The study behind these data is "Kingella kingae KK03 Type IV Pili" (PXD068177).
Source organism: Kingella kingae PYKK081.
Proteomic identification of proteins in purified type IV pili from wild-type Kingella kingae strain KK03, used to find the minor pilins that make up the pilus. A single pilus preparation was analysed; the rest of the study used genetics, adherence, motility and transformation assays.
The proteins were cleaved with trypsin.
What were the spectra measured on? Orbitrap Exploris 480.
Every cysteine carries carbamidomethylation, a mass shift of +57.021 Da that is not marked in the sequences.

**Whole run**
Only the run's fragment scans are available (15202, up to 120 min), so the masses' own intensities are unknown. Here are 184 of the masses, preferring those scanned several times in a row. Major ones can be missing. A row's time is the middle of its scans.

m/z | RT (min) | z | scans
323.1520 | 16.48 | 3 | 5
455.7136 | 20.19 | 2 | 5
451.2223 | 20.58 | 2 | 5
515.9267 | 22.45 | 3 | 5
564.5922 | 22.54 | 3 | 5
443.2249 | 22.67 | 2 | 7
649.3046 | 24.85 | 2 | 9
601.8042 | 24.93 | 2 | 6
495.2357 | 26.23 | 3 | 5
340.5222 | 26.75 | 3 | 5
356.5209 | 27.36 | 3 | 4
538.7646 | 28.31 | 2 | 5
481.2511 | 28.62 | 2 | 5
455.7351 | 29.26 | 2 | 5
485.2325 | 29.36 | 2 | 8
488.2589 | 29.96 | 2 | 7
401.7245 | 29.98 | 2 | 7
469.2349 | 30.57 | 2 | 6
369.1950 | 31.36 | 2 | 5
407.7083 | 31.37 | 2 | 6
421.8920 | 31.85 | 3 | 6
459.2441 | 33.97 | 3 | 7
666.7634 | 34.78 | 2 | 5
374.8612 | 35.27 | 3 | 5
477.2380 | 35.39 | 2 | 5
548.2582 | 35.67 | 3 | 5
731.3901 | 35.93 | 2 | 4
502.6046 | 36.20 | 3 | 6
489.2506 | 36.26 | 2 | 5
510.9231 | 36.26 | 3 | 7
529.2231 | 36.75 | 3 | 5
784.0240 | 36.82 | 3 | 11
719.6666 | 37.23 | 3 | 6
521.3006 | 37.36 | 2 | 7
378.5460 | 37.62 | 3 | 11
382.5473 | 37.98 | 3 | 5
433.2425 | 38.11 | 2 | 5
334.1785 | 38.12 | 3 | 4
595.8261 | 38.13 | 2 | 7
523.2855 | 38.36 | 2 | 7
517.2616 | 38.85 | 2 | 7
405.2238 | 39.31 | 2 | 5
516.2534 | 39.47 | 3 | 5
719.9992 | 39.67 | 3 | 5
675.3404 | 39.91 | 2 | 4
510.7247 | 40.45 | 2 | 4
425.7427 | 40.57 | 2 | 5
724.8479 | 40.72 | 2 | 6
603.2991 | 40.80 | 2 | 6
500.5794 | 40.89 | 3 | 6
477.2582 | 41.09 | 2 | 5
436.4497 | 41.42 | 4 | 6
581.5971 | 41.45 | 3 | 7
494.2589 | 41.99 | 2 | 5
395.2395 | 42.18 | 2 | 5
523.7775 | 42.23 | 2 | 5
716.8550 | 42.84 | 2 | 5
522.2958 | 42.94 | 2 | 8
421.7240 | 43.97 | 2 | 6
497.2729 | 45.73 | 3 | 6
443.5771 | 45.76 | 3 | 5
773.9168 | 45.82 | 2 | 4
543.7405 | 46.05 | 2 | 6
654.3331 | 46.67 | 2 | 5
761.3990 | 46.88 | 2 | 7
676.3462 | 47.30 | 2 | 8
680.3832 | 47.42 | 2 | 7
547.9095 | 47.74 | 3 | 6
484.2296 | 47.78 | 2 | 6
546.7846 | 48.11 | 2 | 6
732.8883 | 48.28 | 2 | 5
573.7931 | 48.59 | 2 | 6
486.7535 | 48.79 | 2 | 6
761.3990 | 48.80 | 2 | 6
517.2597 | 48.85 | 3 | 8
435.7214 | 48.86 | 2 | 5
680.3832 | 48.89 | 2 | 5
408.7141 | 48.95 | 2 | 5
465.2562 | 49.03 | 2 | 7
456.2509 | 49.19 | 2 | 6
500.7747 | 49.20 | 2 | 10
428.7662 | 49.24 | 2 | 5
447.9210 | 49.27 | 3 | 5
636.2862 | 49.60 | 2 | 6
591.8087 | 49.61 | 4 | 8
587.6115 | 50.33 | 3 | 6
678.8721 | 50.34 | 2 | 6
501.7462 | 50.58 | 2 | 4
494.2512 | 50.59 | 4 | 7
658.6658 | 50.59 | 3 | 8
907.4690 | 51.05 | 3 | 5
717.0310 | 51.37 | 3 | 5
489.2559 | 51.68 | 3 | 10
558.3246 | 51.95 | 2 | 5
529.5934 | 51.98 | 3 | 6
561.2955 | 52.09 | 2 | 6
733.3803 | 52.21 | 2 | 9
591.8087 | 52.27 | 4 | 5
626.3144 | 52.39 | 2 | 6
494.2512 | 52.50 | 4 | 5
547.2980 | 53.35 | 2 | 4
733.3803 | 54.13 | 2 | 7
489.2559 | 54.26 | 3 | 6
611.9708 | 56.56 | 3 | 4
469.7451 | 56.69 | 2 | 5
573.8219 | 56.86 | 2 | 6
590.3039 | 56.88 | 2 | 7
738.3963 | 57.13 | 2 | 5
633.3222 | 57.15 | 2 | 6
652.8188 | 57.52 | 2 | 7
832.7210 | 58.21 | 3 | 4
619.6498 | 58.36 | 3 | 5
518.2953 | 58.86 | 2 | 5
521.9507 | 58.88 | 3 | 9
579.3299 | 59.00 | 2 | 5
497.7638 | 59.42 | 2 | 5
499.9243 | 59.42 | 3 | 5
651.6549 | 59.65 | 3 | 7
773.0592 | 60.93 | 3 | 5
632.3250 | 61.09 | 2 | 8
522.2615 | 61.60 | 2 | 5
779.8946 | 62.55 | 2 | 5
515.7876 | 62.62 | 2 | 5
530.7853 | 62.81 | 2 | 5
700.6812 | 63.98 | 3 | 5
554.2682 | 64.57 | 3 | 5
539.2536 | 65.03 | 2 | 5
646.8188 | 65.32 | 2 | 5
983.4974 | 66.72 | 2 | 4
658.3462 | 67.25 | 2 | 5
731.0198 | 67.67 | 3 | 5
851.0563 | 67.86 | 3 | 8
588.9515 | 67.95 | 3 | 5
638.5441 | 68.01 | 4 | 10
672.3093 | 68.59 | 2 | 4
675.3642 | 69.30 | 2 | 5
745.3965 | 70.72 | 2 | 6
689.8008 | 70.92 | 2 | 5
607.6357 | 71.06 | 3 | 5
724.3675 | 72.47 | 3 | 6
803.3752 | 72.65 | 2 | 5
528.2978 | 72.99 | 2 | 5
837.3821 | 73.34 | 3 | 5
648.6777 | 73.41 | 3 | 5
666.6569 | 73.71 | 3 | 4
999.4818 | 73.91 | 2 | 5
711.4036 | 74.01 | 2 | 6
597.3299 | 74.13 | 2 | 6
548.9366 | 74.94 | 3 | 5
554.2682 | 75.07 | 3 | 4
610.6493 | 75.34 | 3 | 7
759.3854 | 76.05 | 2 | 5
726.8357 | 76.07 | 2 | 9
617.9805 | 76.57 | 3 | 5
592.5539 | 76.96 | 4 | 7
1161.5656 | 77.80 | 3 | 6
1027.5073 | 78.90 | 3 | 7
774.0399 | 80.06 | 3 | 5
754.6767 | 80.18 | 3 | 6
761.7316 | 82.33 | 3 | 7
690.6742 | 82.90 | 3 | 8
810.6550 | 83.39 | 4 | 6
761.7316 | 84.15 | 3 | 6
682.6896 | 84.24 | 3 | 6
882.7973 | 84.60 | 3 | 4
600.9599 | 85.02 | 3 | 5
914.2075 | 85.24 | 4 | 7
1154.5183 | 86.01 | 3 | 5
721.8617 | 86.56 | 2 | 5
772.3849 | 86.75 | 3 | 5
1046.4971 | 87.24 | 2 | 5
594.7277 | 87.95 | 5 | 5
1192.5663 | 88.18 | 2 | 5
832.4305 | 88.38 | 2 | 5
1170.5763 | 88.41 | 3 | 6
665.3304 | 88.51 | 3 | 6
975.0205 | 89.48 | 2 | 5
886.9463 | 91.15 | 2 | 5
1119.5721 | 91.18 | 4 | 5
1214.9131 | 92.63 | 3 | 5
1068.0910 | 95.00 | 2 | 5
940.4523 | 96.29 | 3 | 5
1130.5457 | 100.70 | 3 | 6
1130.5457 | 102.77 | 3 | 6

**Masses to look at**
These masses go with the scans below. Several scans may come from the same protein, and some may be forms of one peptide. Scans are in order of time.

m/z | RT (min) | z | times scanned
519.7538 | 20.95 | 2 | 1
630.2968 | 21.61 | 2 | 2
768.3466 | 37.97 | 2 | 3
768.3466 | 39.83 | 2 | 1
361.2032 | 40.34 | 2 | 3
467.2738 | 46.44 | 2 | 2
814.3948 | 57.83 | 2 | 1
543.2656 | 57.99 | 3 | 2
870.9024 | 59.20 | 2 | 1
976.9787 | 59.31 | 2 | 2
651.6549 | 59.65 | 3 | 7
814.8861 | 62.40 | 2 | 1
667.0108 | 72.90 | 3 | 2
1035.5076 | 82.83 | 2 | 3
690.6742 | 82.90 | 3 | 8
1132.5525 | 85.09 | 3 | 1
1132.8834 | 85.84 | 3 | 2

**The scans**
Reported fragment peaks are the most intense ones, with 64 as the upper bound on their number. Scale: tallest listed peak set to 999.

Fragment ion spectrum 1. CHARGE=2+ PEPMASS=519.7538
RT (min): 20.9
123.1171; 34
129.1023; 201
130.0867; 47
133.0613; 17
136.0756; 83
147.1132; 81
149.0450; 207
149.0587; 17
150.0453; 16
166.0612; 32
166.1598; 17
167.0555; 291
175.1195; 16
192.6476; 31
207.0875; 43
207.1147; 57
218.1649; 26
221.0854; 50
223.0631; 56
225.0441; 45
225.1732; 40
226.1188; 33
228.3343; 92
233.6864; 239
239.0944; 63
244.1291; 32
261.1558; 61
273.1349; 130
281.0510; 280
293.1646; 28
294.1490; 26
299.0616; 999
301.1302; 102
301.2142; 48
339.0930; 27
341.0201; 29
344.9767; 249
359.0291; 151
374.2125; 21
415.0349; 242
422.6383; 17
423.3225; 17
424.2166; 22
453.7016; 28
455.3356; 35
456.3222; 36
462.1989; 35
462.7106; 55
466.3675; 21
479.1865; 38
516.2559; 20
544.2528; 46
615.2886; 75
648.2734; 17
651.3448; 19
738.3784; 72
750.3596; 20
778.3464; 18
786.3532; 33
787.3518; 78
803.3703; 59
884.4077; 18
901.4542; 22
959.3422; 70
Marked peaks:
129.1023,y1-H2O
130.0867,y1-NH3
136.0756,Y immonium
147.1132,y1
244.1291,y2-NH3
261.1558,y2
273.1349,a2
301.1302,b2
424.2166,y3
516.2559,a5
544.2528,b5
615.2886,b6
651.3448,y6
738.3784,y7
750.3596,a7
778.3464,b7
884.4077,y8-NH3
901.4542,y8
Proposed peptide: HYSGVAYNK
Est. probability: 95%
Competing matches: nothing close
Protein: Factor H binding protein-like C-terminal domain-containing protein (NCTC10529_01327, A0AAX2J5H2)

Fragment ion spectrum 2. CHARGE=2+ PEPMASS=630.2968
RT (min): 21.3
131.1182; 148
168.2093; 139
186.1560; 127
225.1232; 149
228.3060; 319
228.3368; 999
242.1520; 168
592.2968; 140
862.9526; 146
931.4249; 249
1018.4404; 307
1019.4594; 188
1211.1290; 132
Marked peaks:
225.1232,b2-NH3
242.1520,b2
931.4249,y8
1018.4404,y9
Proposed peptide: IQSPTENNNDK
Est. probability: 60%
Competing matches: nothing close
Protein: Factor H binding protein-like C-terminal domain-containing protein (NCTC10529_01327, A0AAX2J5H2), if the peptide is right

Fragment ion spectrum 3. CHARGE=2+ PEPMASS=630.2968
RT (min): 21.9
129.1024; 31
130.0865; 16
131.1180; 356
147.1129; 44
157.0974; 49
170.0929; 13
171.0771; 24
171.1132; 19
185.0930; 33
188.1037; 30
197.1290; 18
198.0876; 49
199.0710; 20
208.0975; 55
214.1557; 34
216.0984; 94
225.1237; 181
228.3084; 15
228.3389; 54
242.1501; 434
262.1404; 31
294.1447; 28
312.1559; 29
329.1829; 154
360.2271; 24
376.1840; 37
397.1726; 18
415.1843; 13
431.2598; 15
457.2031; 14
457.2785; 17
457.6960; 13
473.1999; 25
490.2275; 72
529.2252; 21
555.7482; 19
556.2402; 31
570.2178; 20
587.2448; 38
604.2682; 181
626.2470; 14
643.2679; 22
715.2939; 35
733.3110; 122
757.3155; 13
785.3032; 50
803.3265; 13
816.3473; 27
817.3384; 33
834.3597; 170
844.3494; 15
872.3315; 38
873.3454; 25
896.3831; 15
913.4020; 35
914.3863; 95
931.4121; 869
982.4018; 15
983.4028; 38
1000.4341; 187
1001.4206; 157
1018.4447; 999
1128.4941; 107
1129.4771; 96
Marked peaks:
129.1024,y1-H2O
130.0865,y1-NH3
147.1129,y1
157.0974,int(SP-CO)
185.0930,int(SP)
188.1037,int(QS-CO)
198.0876,int(QS-H2O)
214.1557,a2
216.0984,int(QS)
225.1237,b2-NH3
242.1501,b2
262.1404,y2
312.1559,b3-NH3
329.1829,b3
376.1840,y3
415.1843,int(SPTE)
457.2031,y8-H2O^2+
457.6960,y8-NH3^2+
473.1999,y4-NH3
490.2275,y4
556.2402,int(PTENN)
587.2448,y5-NH3
604.2682,y5
733.3110,y6
816.3473,y7-H2O
817.3384,y7-NH3
834.3597,y7
913.4020,y8-H2O
914.3863,y8-NH3
931.4121,y8
1000.4341,y9-H2O
1001.4206,y9-NH3
1018.4447,y9
1128.4941,y10-H2O
1129.4771,y10-NH3
Proposed peptide: IQSPTENNNDK
Est. probability: 99%
Competing matches: nothing close
Protein: Factor H binding protein-like C-terminal domain-containing protein (NCTC10529_01327, A0AAX2J5H2)

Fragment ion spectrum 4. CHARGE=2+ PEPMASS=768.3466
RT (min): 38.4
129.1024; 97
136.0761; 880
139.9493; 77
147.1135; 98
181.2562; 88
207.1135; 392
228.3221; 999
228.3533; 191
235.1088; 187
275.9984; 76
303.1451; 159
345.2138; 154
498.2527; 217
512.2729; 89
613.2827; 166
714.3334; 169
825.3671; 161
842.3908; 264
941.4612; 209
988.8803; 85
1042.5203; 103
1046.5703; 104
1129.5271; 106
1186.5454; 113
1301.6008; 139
Marked peaks:
129.1024,y1-H2O
136.0761,Y immonium
147.1135,y1
207.1135,a2
235.1088,b2
498.2527,y4
613.2827,y5
714.3334,y6
825.3671,y7-NH3
842.3908,y7
941.4612,y8
1042.5203,y9
1129.5271,y10
1186.5454,y11
1301.6008,y12
Proposed peptide: YADGSTVQTDSTYK
Est. probability: 99%
Competing matches: nothing close
Protein: Factor H binding protein-like C-terminal domain-containing protein (NCTC10529_01327, A0AAX2J5H2)

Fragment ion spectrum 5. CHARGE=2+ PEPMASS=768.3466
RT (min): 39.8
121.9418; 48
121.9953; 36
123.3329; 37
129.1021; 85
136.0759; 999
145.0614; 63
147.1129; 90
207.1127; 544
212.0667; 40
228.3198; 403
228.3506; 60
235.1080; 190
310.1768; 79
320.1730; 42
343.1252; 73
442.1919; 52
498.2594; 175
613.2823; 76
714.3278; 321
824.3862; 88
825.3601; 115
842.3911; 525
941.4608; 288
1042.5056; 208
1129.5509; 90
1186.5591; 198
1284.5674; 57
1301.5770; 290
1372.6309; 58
The same precursor as scan 4. Shared peaks include that scan's y5, y6, y7, y8, y9, y10, y11 and y12.
Marked peaks:
129.1021,y1-H2O
136.0759,Y immonium
145.0614,int(GS)
147.1129,y1
207.1127,a2
235.1080,b2
310.1768,y2
498.2594,y4
613.2823,y5
714.3278,y6
824.3862,y7-H2O
825.3601,y7-NH3
842.3911,y7
941.4608,y8
1042.5056,y9
1129.5509,y10
1186.5591,y11
1284.5674,y12-NH3
1301.5770,y12
1372.6309,y13
Proposed peptide: YADGSTVQTDSTYK
Est. probability: 99%
Competing matches: nothing close
Protein: Factor H binding protein-like C-terminal domain-containing protein (NCTC10529_01327, A0AAX2J5H2)

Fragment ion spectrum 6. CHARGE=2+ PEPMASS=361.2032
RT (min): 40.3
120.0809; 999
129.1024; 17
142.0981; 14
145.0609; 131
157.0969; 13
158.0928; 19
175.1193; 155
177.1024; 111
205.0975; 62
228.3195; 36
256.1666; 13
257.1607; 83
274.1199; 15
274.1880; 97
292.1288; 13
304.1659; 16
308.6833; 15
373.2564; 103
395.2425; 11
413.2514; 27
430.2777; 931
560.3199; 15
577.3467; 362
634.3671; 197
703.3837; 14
Marked peaks:
120.0809,F immonium
129.1024,int(GV-CO)
145.0609,b2
157.0969,int(GV)
158.0928,y1-NH3
175.1193,y1
177.1024,int(GF-CO)
205.0975,int(GF)
256.1666,int(GVV)
257.1607,y2-NH3
274.1199,b3-H2O
274.1880,y2
292.1288,b3
304.1659,int(FGV)
373.2564,y3
413.2514,y4-NH3
430.2777,y4
560.3199,y5-NH3
577.3467,y5
634.3671,y6
Proposed peptide: SGFGVVR
Est. probability: 99%
Competing matches: nothing close
Protein: Factor H binding protein-like C-terminal domain-containing protein (NCTC10529_01327, A0AAX2J5H2)

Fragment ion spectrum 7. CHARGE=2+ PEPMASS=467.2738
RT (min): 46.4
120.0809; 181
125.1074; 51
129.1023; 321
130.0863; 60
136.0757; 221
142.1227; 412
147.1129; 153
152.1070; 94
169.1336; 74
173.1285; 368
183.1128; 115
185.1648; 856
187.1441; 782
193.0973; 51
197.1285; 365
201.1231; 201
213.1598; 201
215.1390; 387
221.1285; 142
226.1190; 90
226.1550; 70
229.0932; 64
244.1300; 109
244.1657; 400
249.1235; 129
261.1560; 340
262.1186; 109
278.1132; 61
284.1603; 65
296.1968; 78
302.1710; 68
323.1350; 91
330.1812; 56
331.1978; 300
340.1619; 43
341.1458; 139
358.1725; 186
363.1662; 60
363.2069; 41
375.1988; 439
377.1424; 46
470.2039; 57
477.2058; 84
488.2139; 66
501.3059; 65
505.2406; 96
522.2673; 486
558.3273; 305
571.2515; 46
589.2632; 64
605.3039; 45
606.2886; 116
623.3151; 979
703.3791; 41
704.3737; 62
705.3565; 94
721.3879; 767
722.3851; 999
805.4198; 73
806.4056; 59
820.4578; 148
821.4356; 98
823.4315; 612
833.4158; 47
Marked peaks:
129.1023,y1-H2O
130.0863,y1-NH3
136.0757,Y immonium
147.1129,y1
185.1648,a2
213.1598,b2
226.1550,y2-H2O
244.1657,y2
278.1132,int(YGG)
331.1978,y3
501.3059,y5
558.3273,y6
703.3791,y7-H2O
721.3879,y7
820.4578,y8
Proposed peptide: IVYGGISPK
Est. probability: 99%
Competing matches: nothing close
Protein: Factor H binding protein-like C-terminal domain-containing protein (NCTC10529_01327, A0AAX2J5H2)

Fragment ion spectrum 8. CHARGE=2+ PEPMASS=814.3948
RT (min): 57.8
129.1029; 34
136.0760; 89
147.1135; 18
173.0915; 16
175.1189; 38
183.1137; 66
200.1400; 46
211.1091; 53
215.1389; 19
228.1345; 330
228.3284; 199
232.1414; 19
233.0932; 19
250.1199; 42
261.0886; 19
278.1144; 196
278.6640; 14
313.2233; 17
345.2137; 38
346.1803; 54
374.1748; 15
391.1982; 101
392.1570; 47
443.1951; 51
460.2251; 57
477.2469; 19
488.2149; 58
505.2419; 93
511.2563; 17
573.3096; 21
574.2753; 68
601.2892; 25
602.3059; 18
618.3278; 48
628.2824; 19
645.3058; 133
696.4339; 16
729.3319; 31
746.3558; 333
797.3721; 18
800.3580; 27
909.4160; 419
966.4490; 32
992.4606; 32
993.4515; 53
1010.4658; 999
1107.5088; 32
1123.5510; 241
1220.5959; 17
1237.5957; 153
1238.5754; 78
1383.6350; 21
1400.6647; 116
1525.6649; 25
Marked peaks:
136.0760,Y immonium
173.0915,int(TA)
175.1189,y1
200.1400,a2
211.1091,b2-NH3
215.1389,int(IT)
228.1345,b2
232.1414,y2
250.1199,int(NY-CO)
278.1144,int(NY)
346.1803,y3
374.1748,b3-NH3
391.1982,b3
392.1570,int(NYN)
443.1951,y4-NH3
460.2251,y4
477.2469,a4
488.2149,b4-NH3
505.2419,b4
574.2753,y5
618.3278,b5
628.2824,y6-NH3
645.3058,y6
729.3319,y7-NH3
746.3558,y7
909.4160,y8
966.4490,b8-NH3
992.4606,y9-H2O
993.4515,y9-NH3
1010.4658,y9
1123.5510,y10
1237.5957,y11
1383.6350,y12-NH3
1400.6647,y12
Proposed peptide: LNYNITYTANNNGR
Est. probability: 99%
Competing matches: nothing close
Protein: Factor H binding protein-like C-terminal domain-containing protein (NCTC10529_01327, A0AAX2J5H2)

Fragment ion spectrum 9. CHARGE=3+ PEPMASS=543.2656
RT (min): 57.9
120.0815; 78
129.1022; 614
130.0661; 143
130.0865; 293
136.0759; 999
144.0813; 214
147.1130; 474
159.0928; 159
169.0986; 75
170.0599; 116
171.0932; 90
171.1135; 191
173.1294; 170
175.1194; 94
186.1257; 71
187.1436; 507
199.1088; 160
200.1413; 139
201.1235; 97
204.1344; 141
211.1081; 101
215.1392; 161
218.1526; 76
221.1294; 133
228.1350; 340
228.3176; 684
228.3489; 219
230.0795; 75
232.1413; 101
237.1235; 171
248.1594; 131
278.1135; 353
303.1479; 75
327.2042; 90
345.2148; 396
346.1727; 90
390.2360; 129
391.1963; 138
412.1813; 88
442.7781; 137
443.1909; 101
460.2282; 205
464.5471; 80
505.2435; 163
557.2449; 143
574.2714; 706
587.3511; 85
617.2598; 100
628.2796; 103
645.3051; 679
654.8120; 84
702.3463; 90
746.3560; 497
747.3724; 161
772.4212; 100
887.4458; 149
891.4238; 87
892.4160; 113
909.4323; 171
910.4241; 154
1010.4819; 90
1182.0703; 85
Same neutral mass as scan 8, at another charge and at about the same time. The peaks in common include that scan's b3, b4, y1, y2, y4, y5, y6 and y7.
Marked peaks:
136.0759,Y immonium
175.1194,y1
200.1413,a2
211.1081,b2-NH3
228.1350,b2
232.1413,y2
391.1963,b3
460.2282,y4
505.2435,b4
557.2449,y5-NH3
574.2714,y5
628.2796,y6-NH3
645.3051,y6
702.3463,b6-NH3
746.3560,y7
Proposed peptide: LNYNITYTANNNGR
Est. probability: 99%
Competing matches: nothing close
Protein: Factor H binding protein-like C-terminal domain-containing protein (NCTC10529_01327, A0AAX2J5H2)

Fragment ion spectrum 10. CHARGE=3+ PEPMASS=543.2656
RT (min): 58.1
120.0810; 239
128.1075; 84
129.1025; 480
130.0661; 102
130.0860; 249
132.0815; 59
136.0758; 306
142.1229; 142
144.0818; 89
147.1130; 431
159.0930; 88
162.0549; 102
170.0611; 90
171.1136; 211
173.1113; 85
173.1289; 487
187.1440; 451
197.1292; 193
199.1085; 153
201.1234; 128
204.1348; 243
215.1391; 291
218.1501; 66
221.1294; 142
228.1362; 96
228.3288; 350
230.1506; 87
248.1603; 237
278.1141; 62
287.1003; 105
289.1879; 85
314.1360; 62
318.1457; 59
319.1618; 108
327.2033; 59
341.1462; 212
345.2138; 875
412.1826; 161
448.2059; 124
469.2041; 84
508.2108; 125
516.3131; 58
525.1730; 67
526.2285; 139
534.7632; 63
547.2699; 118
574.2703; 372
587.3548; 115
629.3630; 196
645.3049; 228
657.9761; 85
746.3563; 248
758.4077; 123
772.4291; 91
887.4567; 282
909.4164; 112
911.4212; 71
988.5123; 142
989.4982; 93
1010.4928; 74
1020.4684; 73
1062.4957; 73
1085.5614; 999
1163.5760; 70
The same precursor as scan 9 and at about the same time. Shared peaks include scan 9's b2, y5, y6 and y7.
Marked peaks:
136.0758,Y immonium
228.1362,b2
574.2703,y5
645.3049,y6
746.3563,y7
909.4164,y8
Proposed peptide: LNYNITYTANNNGR
Est. probability: 90%
Competing matches: nothing close
Protein: Factor H binding protein-like C-terminal domain-containing protein (NCTC10529_01327, A0AAX2J5H2)

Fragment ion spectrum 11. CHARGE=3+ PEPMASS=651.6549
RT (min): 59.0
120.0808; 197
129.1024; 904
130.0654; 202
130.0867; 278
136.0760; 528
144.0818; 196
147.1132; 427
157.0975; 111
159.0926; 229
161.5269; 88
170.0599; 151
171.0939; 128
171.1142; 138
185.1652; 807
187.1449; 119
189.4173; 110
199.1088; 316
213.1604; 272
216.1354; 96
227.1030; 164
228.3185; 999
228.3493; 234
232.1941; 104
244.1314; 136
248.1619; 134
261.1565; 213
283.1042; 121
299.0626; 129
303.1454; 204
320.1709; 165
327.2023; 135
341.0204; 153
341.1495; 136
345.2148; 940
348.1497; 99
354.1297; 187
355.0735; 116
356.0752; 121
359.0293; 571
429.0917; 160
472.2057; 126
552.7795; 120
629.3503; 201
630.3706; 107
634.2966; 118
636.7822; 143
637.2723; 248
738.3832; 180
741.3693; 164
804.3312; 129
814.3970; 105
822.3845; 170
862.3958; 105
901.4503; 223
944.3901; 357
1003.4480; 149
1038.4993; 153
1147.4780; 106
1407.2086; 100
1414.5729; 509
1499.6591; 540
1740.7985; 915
Relative to scan 1, the neutral mass is about 914.45 Da heavier. Shared peaks include scan 1's y1, y2, y7 and y8.
Marked peaks:
120.0808,F immonium
129.1024,y1-H2O
130.0867,y1-NH3
136.0760,Y immonium
147.1132,y1
185.1652,a2
213.1604,b2
244.1314,y2-NH3
261.1565,y2
341.1495,int(PEN)
738.3832,y7
822.3845,y14^2+
862.3958,y15-NH3^2+
901.4503,y8
1038.4993,y9
1740.7985,y15
Proposed peptide: VLPENNTFHYSGVAYNK
Est. probability: 90%
Competing matches: nothing close
Protein: Factor H binding protein-like C-terminal domain-containing protein (NCTC10529_01327, A0AAX2J5H2)

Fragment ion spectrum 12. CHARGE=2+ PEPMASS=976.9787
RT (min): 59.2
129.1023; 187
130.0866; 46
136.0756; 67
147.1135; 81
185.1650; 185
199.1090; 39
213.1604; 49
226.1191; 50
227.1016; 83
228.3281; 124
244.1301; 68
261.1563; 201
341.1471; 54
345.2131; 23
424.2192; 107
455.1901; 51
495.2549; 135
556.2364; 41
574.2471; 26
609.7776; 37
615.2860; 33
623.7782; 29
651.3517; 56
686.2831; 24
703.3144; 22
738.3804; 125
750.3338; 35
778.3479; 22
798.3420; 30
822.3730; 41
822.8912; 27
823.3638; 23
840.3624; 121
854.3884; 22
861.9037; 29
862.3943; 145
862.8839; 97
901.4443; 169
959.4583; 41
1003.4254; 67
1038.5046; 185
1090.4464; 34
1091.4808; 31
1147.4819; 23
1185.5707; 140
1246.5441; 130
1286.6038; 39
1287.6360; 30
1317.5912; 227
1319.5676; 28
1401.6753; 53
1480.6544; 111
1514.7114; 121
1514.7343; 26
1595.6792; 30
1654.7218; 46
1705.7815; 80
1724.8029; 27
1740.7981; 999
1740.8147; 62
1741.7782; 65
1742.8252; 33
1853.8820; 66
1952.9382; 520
The same neutral mass as scan 11, in a different charge state and at about the same time. Recurring here: that scan's b2, y1, y2, y7, y8, y9, y14^2+ and y15.
Marked peaks:
129.1023,y1-H2O
130.0866,y1-NH3
136.0756,Y immonium
147.1135,y1
185.1650,a2
199.1090,int(PE-CO)
213.1604,b2
227.1016,int(PE)
244.1301,y2-NH3
261.1563,y2
341.1471,int(PEN)
424.2192,y3
455.1901,int(PENN)
495.2549,y4
556.2364,int(PENNT)
651.3517,y6
738.3804,y7
822.3730,y14^2+
861.9037,y15-H2O^2+
862.3943,y15-NH3^2+
901.4443,y8
1038.5046,y9
1185.5707,y10
1286.6038,y11
1514.7114,y13
1740.7981,y15
1853.8820,y16
Proposed peptide: VLPENNTFHYSGVAYNK
Est. probability: 99%
Competing matches: nothing close
Protein: Factor H binding protein-like C-terminal domain-containing protein (NCTC10529_01327, A0AAX2J5H2)

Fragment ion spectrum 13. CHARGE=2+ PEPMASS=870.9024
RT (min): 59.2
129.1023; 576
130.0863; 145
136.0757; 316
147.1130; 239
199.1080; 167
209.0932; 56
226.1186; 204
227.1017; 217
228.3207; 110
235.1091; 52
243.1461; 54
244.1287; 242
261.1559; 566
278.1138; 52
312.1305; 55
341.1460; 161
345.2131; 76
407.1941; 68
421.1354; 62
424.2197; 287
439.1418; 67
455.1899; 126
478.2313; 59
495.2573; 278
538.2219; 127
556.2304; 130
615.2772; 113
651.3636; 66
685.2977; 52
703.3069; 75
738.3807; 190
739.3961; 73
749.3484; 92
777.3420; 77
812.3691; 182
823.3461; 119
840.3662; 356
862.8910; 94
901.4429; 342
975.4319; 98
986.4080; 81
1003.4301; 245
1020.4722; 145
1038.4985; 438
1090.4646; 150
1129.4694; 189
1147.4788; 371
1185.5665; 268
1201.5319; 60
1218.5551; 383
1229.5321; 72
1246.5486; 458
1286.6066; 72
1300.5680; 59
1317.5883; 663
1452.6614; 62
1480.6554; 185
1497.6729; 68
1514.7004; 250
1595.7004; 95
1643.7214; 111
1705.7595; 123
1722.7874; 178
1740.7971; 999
Compared with scan 12, this peptide measures about 212.15 Da lighter. The peaks in common include that scan's y3, y4, y7, y8, y9, y10, y11 and y13.
Marked peaks:
129.1023,y1-H2O
130.0863,y1-NH3
136.0757,Y immonium
147.1130,y1
199.1080,a2
209.0932,b2-H2O
227.1017,b2
235.1091,int(AY)
243.1461,y2-H2O
244.1287,y2-NH3
261.1559,y2
278.1138,int(YN)
341.1460,b3
407.1941,y3-NH3
424.2197,y3
455.1899,b4
478.2313,y4-NH3
495.2573,y4
538.2219,b5-H2O
556.2304,b5
685.2977,b6-H2O
703.3069,b6
738.3807,y7
749.3484,y13-NH3^2+
812.3691,a7
823.3461,b7-NH3
840.3662,b7
901.4429,y8
975.4319,a8
986.4080,b8-NH3
1003.4301,b8
1038.4985,y9
1090.4646,b9
1129.4694,b10-H2O
1147.4788,b10
1185.5665,y10
1218.5551,a11
1229.5321,b11-NH3
1246.5486,b11
1286.6066,y11
1300.5680,b12-NH3
1317.5883,b12
1452.6614,a13
1480.6554,b13
1497.6729,y13-NH3
1514.7004,y13
1740.7971,parent
Proposed peptide: PENNTFHYSGVAYNK
Est. probability: 99%
Competing matches: nothing close
Protein: Factor H binding protein-like C-terminal domain-containing protein (NCTC10529_01327, A0AAX2J5H2)

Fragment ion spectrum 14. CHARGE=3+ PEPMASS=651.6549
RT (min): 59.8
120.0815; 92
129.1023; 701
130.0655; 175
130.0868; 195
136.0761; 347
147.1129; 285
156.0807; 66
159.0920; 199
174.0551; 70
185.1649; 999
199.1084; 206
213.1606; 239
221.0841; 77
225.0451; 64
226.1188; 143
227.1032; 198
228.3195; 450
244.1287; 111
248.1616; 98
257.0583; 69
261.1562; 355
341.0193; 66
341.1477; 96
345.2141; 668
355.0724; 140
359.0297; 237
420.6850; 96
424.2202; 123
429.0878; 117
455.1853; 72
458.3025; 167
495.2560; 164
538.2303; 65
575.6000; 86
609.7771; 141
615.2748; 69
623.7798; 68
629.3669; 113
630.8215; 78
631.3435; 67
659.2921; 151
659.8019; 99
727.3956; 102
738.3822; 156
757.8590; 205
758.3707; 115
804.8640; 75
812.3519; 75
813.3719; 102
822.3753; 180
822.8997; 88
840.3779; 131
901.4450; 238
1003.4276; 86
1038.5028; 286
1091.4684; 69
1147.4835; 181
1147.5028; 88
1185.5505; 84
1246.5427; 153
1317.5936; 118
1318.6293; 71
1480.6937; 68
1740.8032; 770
Same precursor as scan 11. Recurring here: scan 11's b2, y1, y2, y7, y8, y9, y14^2+ and y15.
Marked peaks:
120.0815,F immonium
129.1023,y1-H2O
130.0868,y1-NH3
136.0761,Y immonium
147.1129,y1
185.1649,a2
199.1084,int(PE-CO)
213.1606,b2
227.1032,int(PE)
244.1287,y2-NH3
261.1562,y2
341.1477,int(PEN)
424.2202,y3
495.2560,y4
738.3822,y7
757.8590,y13^2+
813.3719,y14-H2O^2+
822.3753,y14^2+
901.4450,y8
1038.5028,y9
1740.8032,y15
Proposed peptide: VLPENNTFHYSGVAYNK
Est. probability: 99%
Competing matches: nothing close
Protein: Factor H binding protein-like C-terminal domain-containing protein (NCTC10529_01327, A0AAX2J5H2)

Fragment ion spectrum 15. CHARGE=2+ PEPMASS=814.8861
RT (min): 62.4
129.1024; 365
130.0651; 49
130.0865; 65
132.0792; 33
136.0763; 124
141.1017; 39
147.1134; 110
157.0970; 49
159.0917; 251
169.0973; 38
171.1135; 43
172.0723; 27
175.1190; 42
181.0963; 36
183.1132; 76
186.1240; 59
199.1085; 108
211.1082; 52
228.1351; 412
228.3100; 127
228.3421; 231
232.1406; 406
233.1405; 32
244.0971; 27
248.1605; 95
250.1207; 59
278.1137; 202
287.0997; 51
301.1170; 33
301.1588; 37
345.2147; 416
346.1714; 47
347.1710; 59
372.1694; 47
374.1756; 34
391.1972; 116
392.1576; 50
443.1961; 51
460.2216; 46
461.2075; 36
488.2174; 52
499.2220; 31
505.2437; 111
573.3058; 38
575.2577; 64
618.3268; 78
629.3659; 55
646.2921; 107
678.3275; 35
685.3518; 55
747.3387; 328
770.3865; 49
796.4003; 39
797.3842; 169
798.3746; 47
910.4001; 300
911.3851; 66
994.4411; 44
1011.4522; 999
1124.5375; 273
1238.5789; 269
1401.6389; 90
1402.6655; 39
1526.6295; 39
Relative to scan 8, this peptide measures about 0.98 Da heavier. Recurring here: scan 8's b2, b3, b4, b5, y1 and y2. Moved by the same mass: that scan's y3 to 347.1710, y4 to 461.2075, y5 to 575.2577, y6 to 646.2921, y7 to 747.3387.
Marked peaks:
136.0763,Y immonium
175.1190,y1
211.1082,b2-NH3
228.1351,b2
232.1406,y2
250.1207,int(NY-CO)
278.1137,int(NY)
287.0997,int(NN(deam)G)
347.1710,y3
374.1756,y7^2+
391.1972,b3
392.1576,int(NYN)
461.2075,y4
488.2174,b4-NH3
505.2437,b4
575.2577,y5
618.3268,b5
646.2921,y6
747.3387,y7
910.4001,y8
1011.4522,y9
1124.5375,y10
1238.5789,y11
1401.6389,y12
Proposed peptide: LNYNITYTANNN(deam)GR
Est. probability: 98%
Competing matches: nothing close
Protein: Factor H binding protein-like C-terminal domain-containing protein (NCTC10529_01327, A0AAX2J5H2)

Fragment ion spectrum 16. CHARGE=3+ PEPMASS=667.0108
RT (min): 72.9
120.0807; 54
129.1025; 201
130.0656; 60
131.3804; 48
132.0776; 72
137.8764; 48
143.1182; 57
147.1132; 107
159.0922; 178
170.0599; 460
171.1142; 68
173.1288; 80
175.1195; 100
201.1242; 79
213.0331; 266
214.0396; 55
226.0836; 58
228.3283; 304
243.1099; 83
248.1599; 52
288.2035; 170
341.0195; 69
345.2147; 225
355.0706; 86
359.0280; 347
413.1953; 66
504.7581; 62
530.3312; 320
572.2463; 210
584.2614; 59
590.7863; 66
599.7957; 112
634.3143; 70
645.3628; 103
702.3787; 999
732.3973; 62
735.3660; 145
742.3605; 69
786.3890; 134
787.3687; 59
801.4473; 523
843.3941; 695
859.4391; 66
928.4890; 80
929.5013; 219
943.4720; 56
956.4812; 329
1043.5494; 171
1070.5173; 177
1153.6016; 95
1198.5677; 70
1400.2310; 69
Marked peaks:
143.1182,int(GL-CO)
171.1142,int(GL)
175.1195,y1
243.1099,int(NQ)
288.2035,y2
413.1953,b9-H2O^2+
530.3312,y4
572.2463,b6
590.7863,b12-H2O^2+
599.7957,b12^2+
645.3628,y5
702.3787,y6
801.4473,y7
843.3941,b9
928.4890,a10
929.5013,y8
956.4812,b10
1043.5494,y9
1070.5173,b11
1198.5677,b12
Proposed peptide: GRGEGDITGLNQVGDIELR
Est. probability: 99%
Competing matches: nothing close
Protein: Factor H binding protein-like C-terminal domain-containing protein (NCTC10529_01327, A0AAX2J5H2)

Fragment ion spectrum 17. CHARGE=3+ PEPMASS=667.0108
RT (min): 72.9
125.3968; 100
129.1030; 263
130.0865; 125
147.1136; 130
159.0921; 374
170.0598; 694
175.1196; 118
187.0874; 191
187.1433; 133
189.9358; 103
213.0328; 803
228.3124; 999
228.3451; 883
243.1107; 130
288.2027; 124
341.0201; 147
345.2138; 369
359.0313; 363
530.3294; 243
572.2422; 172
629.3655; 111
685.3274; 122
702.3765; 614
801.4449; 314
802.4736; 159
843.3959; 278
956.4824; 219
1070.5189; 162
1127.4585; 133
Same precursor as scan 16 and at about the same time. Shared peaks include scan 16's b9, b10, b11, y1, y2, y4, y6 and y7.
Marked peaks:
175.1196,y1
288.2027,y2
530.3294,y4
572.2422,b6
685.3274,b7
702.3765,y6
801.4449,y7
843.3959,b9
956.4824,b10
1070.5189,b11
Proposed peptide: GRGEGDITGLNQVGDIELR
Est. probability: 99%
Competing matches: nothing close
Protein: Factor H binding protein-like C-terminal domain-containing protein (NCTC10529_01327, A0AAX2J5H2)

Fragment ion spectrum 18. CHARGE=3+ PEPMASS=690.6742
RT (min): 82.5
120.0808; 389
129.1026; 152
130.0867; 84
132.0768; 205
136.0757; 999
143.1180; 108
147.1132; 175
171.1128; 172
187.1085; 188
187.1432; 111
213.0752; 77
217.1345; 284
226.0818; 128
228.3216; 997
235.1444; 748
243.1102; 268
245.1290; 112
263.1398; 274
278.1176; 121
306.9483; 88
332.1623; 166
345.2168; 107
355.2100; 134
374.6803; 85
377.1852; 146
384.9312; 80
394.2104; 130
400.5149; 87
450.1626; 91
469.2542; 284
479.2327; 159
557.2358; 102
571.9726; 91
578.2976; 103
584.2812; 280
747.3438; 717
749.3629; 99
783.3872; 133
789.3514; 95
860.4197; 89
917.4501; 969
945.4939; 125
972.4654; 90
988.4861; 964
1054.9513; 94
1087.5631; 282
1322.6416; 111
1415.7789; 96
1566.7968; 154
Marked peaks:
120.0808,F immonium
129.1026,y1-H2O
130.0867,y1-NH3
136.0757,Y immonium
143.1180,int(VA-CO)
147.1132,y1
171.1128,int(VA)
235.1444,a2
243.1102,int(NQ)
245.1290,b2-H2O
263.1398,b2
332.1623,int(PFS)
355.2100,y3
377.1852,b3
469.2542,y4
479.2327,int(PFSF)
578.2976,int(PFSFV)
584.2812,y5
747.3438,y6
749.3629,b6
783.3872,y14^2+
917.4501,y8
988.4861,y9
1087.5631,y10
Proposed peptide: VYNQPFSFVAGIYDNHAK
Est. probability: 99%
Competing matches: nothing close
Protein: Factor H binding protein-like C-terminal domain-containing protein (NCTC10529_01327, A0AAX2J5H2)

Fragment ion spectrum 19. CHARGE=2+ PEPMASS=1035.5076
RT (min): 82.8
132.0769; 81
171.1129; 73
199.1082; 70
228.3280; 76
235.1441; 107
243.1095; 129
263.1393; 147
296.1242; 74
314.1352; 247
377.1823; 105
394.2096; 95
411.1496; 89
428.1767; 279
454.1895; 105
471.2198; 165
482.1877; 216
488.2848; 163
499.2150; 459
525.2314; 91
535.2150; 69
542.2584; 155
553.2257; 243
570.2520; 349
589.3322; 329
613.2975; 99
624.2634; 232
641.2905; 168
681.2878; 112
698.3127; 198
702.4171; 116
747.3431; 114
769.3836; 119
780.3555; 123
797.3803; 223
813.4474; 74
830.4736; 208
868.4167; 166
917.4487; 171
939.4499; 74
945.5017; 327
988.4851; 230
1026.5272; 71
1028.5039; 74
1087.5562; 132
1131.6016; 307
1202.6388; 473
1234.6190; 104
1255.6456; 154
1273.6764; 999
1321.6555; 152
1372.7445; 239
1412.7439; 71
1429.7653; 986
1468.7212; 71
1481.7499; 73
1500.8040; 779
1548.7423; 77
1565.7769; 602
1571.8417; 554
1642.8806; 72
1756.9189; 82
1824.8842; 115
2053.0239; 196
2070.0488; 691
Same neutral mass as scan 18, at another charge and at about the same time. Shared peaks include that scan's b2, b3, y6, y8, y9 and y10.
Marked peaks:
235.1441,a2
263.1393,b2
377.1823,b3
747.3431,y6
917.4487,y8
988.4851,y9
1087.5562,y10
1234.6190,y11
1321.6555,y12
1468.7212,y13
1548.7423,y14-NH3
1565.7769,y14
Proposed peptide: VYNQPFSFVAGIYDNHAK
Est. probability: 90%
Competing matches: nothing close
Protein: Factor H binding protein-like C-terminal domain-containing protein (NCTC10529_01327, A0AAX2J5H2)

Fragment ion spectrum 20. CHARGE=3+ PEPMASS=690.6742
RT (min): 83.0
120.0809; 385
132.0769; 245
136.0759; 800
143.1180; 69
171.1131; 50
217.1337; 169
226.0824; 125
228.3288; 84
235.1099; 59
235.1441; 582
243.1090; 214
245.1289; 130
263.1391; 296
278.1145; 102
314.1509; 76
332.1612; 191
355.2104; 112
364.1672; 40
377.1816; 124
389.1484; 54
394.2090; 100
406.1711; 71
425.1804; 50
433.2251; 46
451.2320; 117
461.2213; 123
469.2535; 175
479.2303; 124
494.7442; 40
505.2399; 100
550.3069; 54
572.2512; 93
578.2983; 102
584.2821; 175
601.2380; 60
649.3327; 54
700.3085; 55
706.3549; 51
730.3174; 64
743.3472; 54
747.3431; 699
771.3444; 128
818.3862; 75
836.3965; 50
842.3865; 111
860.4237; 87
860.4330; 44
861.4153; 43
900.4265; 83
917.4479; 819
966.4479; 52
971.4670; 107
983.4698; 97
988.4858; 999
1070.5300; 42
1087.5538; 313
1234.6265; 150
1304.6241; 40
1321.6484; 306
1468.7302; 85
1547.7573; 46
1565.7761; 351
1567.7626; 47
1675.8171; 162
Same precursor as scan 18. The peaks in common include that scan's b3, y3, y4, y5, y6, y8, y9 and y10.
Marked peaks:
120.0809,F immonium
136.0759,Y immonium
143.1180,int(VA-CO)
171.1131,int(VA)
235.1099,int(FS)
235.1441,a2
243.1090,int(NQ)
245.1289,b2-H2O
263.1391,b2
278.1145,int(YN)
314.1509,int(PFS-H2O)
332.1612,int(PFS)
355.2104,y3
377.1816,b3
406.1711,int(YNQ)
469.2535,y4
479.2303,int(PFSF)
494.7442,y9^2+
505.2399,b4
578.2983,int(PFSFV)
584.2821,y5
649.3327,int(PFSFVA)
730.3174,y6-NH3
747.3431,y6
818.3862,b7-H2O
836.3965,b7
860.4237,y7
900.4265,y8-NH3
917.4479,y8
966.4479,b8-NH3
971.4670,y9-NH3
983.4698,b8
988.4858,y9
1070.5300,y10-NH3
1087.5538,y10
1234.6265,y11
1304.6241,y12-NH3
1321.6484,y12
1468.7302,y13
1547.7573,y14-H2O
1565.7761,y14
1675.8171,y15-H2O
Proposed peptide: VYNQPFSFVAGIYDNHAK
Est. probability: 99%
Competing matches: nothing close
Protein: Factor H binding protein-like C-terminal domain-containing protein (NCTC10529_01327, A0AAX2J5H2)

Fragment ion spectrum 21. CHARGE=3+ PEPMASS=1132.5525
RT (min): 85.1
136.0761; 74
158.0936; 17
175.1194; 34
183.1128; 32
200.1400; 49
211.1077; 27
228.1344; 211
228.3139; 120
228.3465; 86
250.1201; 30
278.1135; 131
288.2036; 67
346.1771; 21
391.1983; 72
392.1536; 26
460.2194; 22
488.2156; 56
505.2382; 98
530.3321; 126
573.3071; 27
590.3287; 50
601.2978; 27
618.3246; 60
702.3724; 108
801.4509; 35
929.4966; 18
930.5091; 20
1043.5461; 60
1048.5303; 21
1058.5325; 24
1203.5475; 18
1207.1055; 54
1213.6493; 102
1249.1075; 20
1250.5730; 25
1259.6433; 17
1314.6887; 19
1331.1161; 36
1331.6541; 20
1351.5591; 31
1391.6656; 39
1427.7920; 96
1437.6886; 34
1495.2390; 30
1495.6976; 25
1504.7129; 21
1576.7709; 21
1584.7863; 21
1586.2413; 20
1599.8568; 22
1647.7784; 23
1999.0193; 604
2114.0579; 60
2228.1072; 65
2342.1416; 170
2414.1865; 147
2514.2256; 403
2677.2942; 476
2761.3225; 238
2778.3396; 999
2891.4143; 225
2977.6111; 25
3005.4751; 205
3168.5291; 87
Compared with scan 15, this peptide measures about 1766.88 Da heavier. Shared peaks include that scan's b2, b3, b4, b5 and y1. Moved by the same mass: that scan's y2 to 1999.0193 (y19 here), y3 to 2114.0579 (y20 here), y4 to 2228.1072 (y21 here), y5 to 2342.1416 (y22 here), y7 to 2514.2256 (y24 here).
Marked peaks:
136.0761,Y immonium
158.0936,y1-NH3
175.1194,y1
200.1400,a2
211.1077,b2-NH3
228.1344,b2
250.1201,int(NY-CO)
278.1135,int(NY)
288.2036,y2
391.1983,b3
488.2156,b4-NH3
505.2382,b4
530.3321,y4
590.3287,a5
601.2978,b5-NH3
618.3246,b5
702.3724,y6
801.4509,y7
929.4966,y8
1043.5461,y9
1048.5303,y20-H2O^2+
1207.1055,y23^2+
1213.6493,y11
1249.1075,y24-NH3^2+
1314.6887,y12
1427.7920,y13
1437.6886,y27-NH3^2+
1584.7863,y29^2+
1599.8568,y15
1999.0193,y19
2114.0579,y20
2228.1072,y21
2342.1416,y22
2514.2256,y24
2677.2942,y25
2761.3225,y26-NH3
2778.3396,y26
2891.4143,y27
3005.4751,y28
3168.5291,y29
Proposed peptide: LNYNITYTANNN(deam)GRGEGDITGLNQVGDIELR
Est. probability: 85%
Competing matches: nothing close
Protein: Factor H binding protein-like C-terminal domain-containing protein (NCTC10529_01327, A0AAX2J5H2)

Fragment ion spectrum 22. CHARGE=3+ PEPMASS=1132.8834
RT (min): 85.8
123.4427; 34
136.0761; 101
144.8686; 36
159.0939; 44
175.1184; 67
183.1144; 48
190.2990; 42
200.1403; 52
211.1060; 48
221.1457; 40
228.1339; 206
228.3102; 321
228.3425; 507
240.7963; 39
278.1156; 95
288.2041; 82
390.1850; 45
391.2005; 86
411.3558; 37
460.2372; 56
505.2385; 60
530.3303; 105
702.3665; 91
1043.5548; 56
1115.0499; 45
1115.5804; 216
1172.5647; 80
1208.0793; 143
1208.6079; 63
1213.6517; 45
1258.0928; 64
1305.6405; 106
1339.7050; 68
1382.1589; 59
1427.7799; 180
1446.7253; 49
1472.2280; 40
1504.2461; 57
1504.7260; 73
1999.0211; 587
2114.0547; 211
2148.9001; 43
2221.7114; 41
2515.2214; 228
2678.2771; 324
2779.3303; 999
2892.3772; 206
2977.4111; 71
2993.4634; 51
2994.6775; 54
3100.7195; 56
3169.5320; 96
Marked peaks:
136.0761,Y immonium
175.1184,y1
200.1403,a2
211.1060,b2-NH3
228.1339,b2
288.2041,y2
391.2005,b3
505.2385,b4
530.3303,y4
702.3665,y6
1043.5548,y9
1213.6517,y11
1427.7799,y13
1999.0211,y19
2114.0547,y20
Proposed peptide: LNYNITYTANNN(deam)GRGEGDITGLNQVGDIELR isolated at M+1
Est. probability: 75%
Competing matches: LNYNITYTAN(deam)NNGRGEGDITGLNQVGDIELR isolated at M+1 (5%); LNYNITYTANN(deam)NGRGEGDITGLNQVGDIELR isolated at M+1 (5%)
Protein: Factor H binding protein-like C-terminal domain-containing protein (NCTC10529_01327, A0AAX2J5H2)

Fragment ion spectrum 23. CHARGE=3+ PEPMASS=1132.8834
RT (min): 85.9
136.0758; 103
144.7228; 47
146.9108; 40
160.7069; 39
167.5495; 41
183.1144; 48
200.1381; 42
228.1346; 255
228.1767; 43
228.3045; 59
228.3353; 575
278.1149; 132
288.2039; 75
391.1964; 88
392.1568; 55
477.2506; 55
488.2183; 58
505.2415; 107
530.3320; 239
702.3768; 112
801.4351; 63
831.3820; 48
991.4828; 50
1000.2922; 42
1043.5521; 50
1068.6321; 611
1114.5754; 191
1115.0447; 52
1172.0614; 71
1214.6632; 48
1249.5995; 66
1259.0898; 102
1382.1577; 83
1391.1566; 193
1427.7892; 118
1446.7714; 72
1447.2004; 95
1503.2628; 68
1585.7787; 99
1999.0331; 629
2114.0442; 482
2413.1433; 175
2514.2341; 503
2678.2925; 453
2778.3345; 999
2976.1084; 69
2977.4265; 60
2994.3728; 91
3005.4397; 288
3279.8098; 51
Marked peaks:
136.0758,Y immonium
200.1381,a2
228.1346,b2
278.1149,int(NY)
288.2039,y2
391.1964,b3
392.1568,int(NYN)
488.2183,b4-NH3
505.2415,b4
530.3320,y4
702.3768,y6
801.4351,y7
991.4828,y19-NH3^2+
1043.5521,y9
1427.7892,y13
1999.0331,y19
2114.0442,y20
2413.1433,y23
2514.2341,y24
2778.3345,y26
3005.4397,y28
Proposed peptide: LNYNITYTANNN(deam)GRGEGDITGLNQVGDIELR isolated at M+1
Est. probability: 70%
Competing matches: LNYNITYTAN(deam)NNGRGEGDITGLNQVGDIELR isolated at M+1 (10%); LNYNITYTANN(deam)NGRGEGDITGLNQVGDIELR isolated at M+1 (10%)
Protein: Factor H binding protein-like C-terminal domain-containing protein (NCTC10529_01327, A0AAX2J5H2)

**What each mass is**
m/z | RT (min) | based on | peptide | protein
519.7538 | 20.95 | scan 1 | HYSGVAYNK | Factor H binding protein-like C-terminal domain-containing protein (A0AAX2J5H2)
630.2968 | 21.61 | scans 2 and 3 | IQSPTENNNDK | Factor H binding protein-like C-terminal domain-containing protein (A0AAX2J5H2)
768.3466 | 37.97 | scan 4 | YADGSTVQTDSTYK | Factor H binding protein-like C-terminal domain-containing protein (A0AAX2J5H2)
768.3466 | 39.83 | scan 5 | YADGSTVQTDSTYK | Factor H binding protein-like C-terminal domain-containing protein (A0AAX2J5H2)
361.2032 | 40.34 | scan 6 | SGFGVVR | Factor H binding protein-like C-terminal domain-containing protein (A0AAX2J5H2)
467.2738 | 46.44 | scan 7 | IVYGGISPK | Factor H binding protein-like C-terminal domain-containing protein (A0AAX2J5H2)
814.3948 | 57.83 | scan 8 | LNYNITYTANNNGR | Factor H binding protein-like C-terminal domain-containing protein (A0AAX2J5H2)
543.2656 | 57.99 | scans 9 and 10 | LNYNITYTANNNGR | Factor H binding protein-like C-terminal domain-containing protein (A0AAX2J5H2)
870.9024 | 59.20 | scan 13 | PENNTFHYSGVAYNK | Factor H binding protein-like C-terminal domain-containing protein (A0AAX2J5H2)
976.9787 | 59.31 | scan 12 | VLPENNTFHYSGVAYNK | Factor H binding protein-like C-terminal domain-containing protein (A0AAX2J5H2)
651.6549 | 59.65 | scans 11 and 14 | VLPENNTFHYSGVAYNK | Factor H binding protein-like C-terminal domain-containing protein (A0AAX2J5H2)
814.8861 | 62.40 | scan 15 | LNYNITYTANNN(deam)GR | Factor H binding protein-like C-terminal domain-containing protein (A0AAX2J5H2)
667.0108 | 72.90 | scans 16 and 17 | GRGEGDITGLNQVGDIELR | Factor H binding protein-like C-terminal domain-containing protein (A0AAX2J5H2)
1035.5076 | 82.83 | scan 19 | VYNQPFSFVAGIYDNHAK | Factor H binding protein-like C-terminal domain-containing protein (A0AAX2J5H2)
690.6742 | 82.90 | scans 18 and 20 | VYNQPFSFVAGIYDNHAK | Factor H binding protein-like C-terminal domain-containing protein (A0AAX2J5H2)
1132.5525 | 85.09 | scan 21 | LNYNITYTANNN(deam)GRGEGDITGLNQVGDIELR | Factor H binding protein-like C-terminal domain-containing protein (A0AAX2J5H2)
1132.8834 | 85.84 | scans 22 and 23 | LNYNITYTANNN(deam)GRGEGDITGLNQVGDIELR isolated at M+1 (uncertain) | Factor H binding protein-like C-terminal domain-containing protein (A0AAX2J5H2)

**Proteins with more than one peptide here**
- Scans 1, 3, 4, 5, 6, 7, 8, 9, 10, 11, 12, 13, 14, 15, 16, 17, 18, 19, 20, 21, 22 and 23: 11 peptides of Factor H binding protein-like C-terminal domain-containing protein (NCTC10529_01327, A0AAX2J5H2). These scans cover residues 106-112, 166-208, 211-236 and 242-272 of its 353 residues. Scan 2 may belong here too.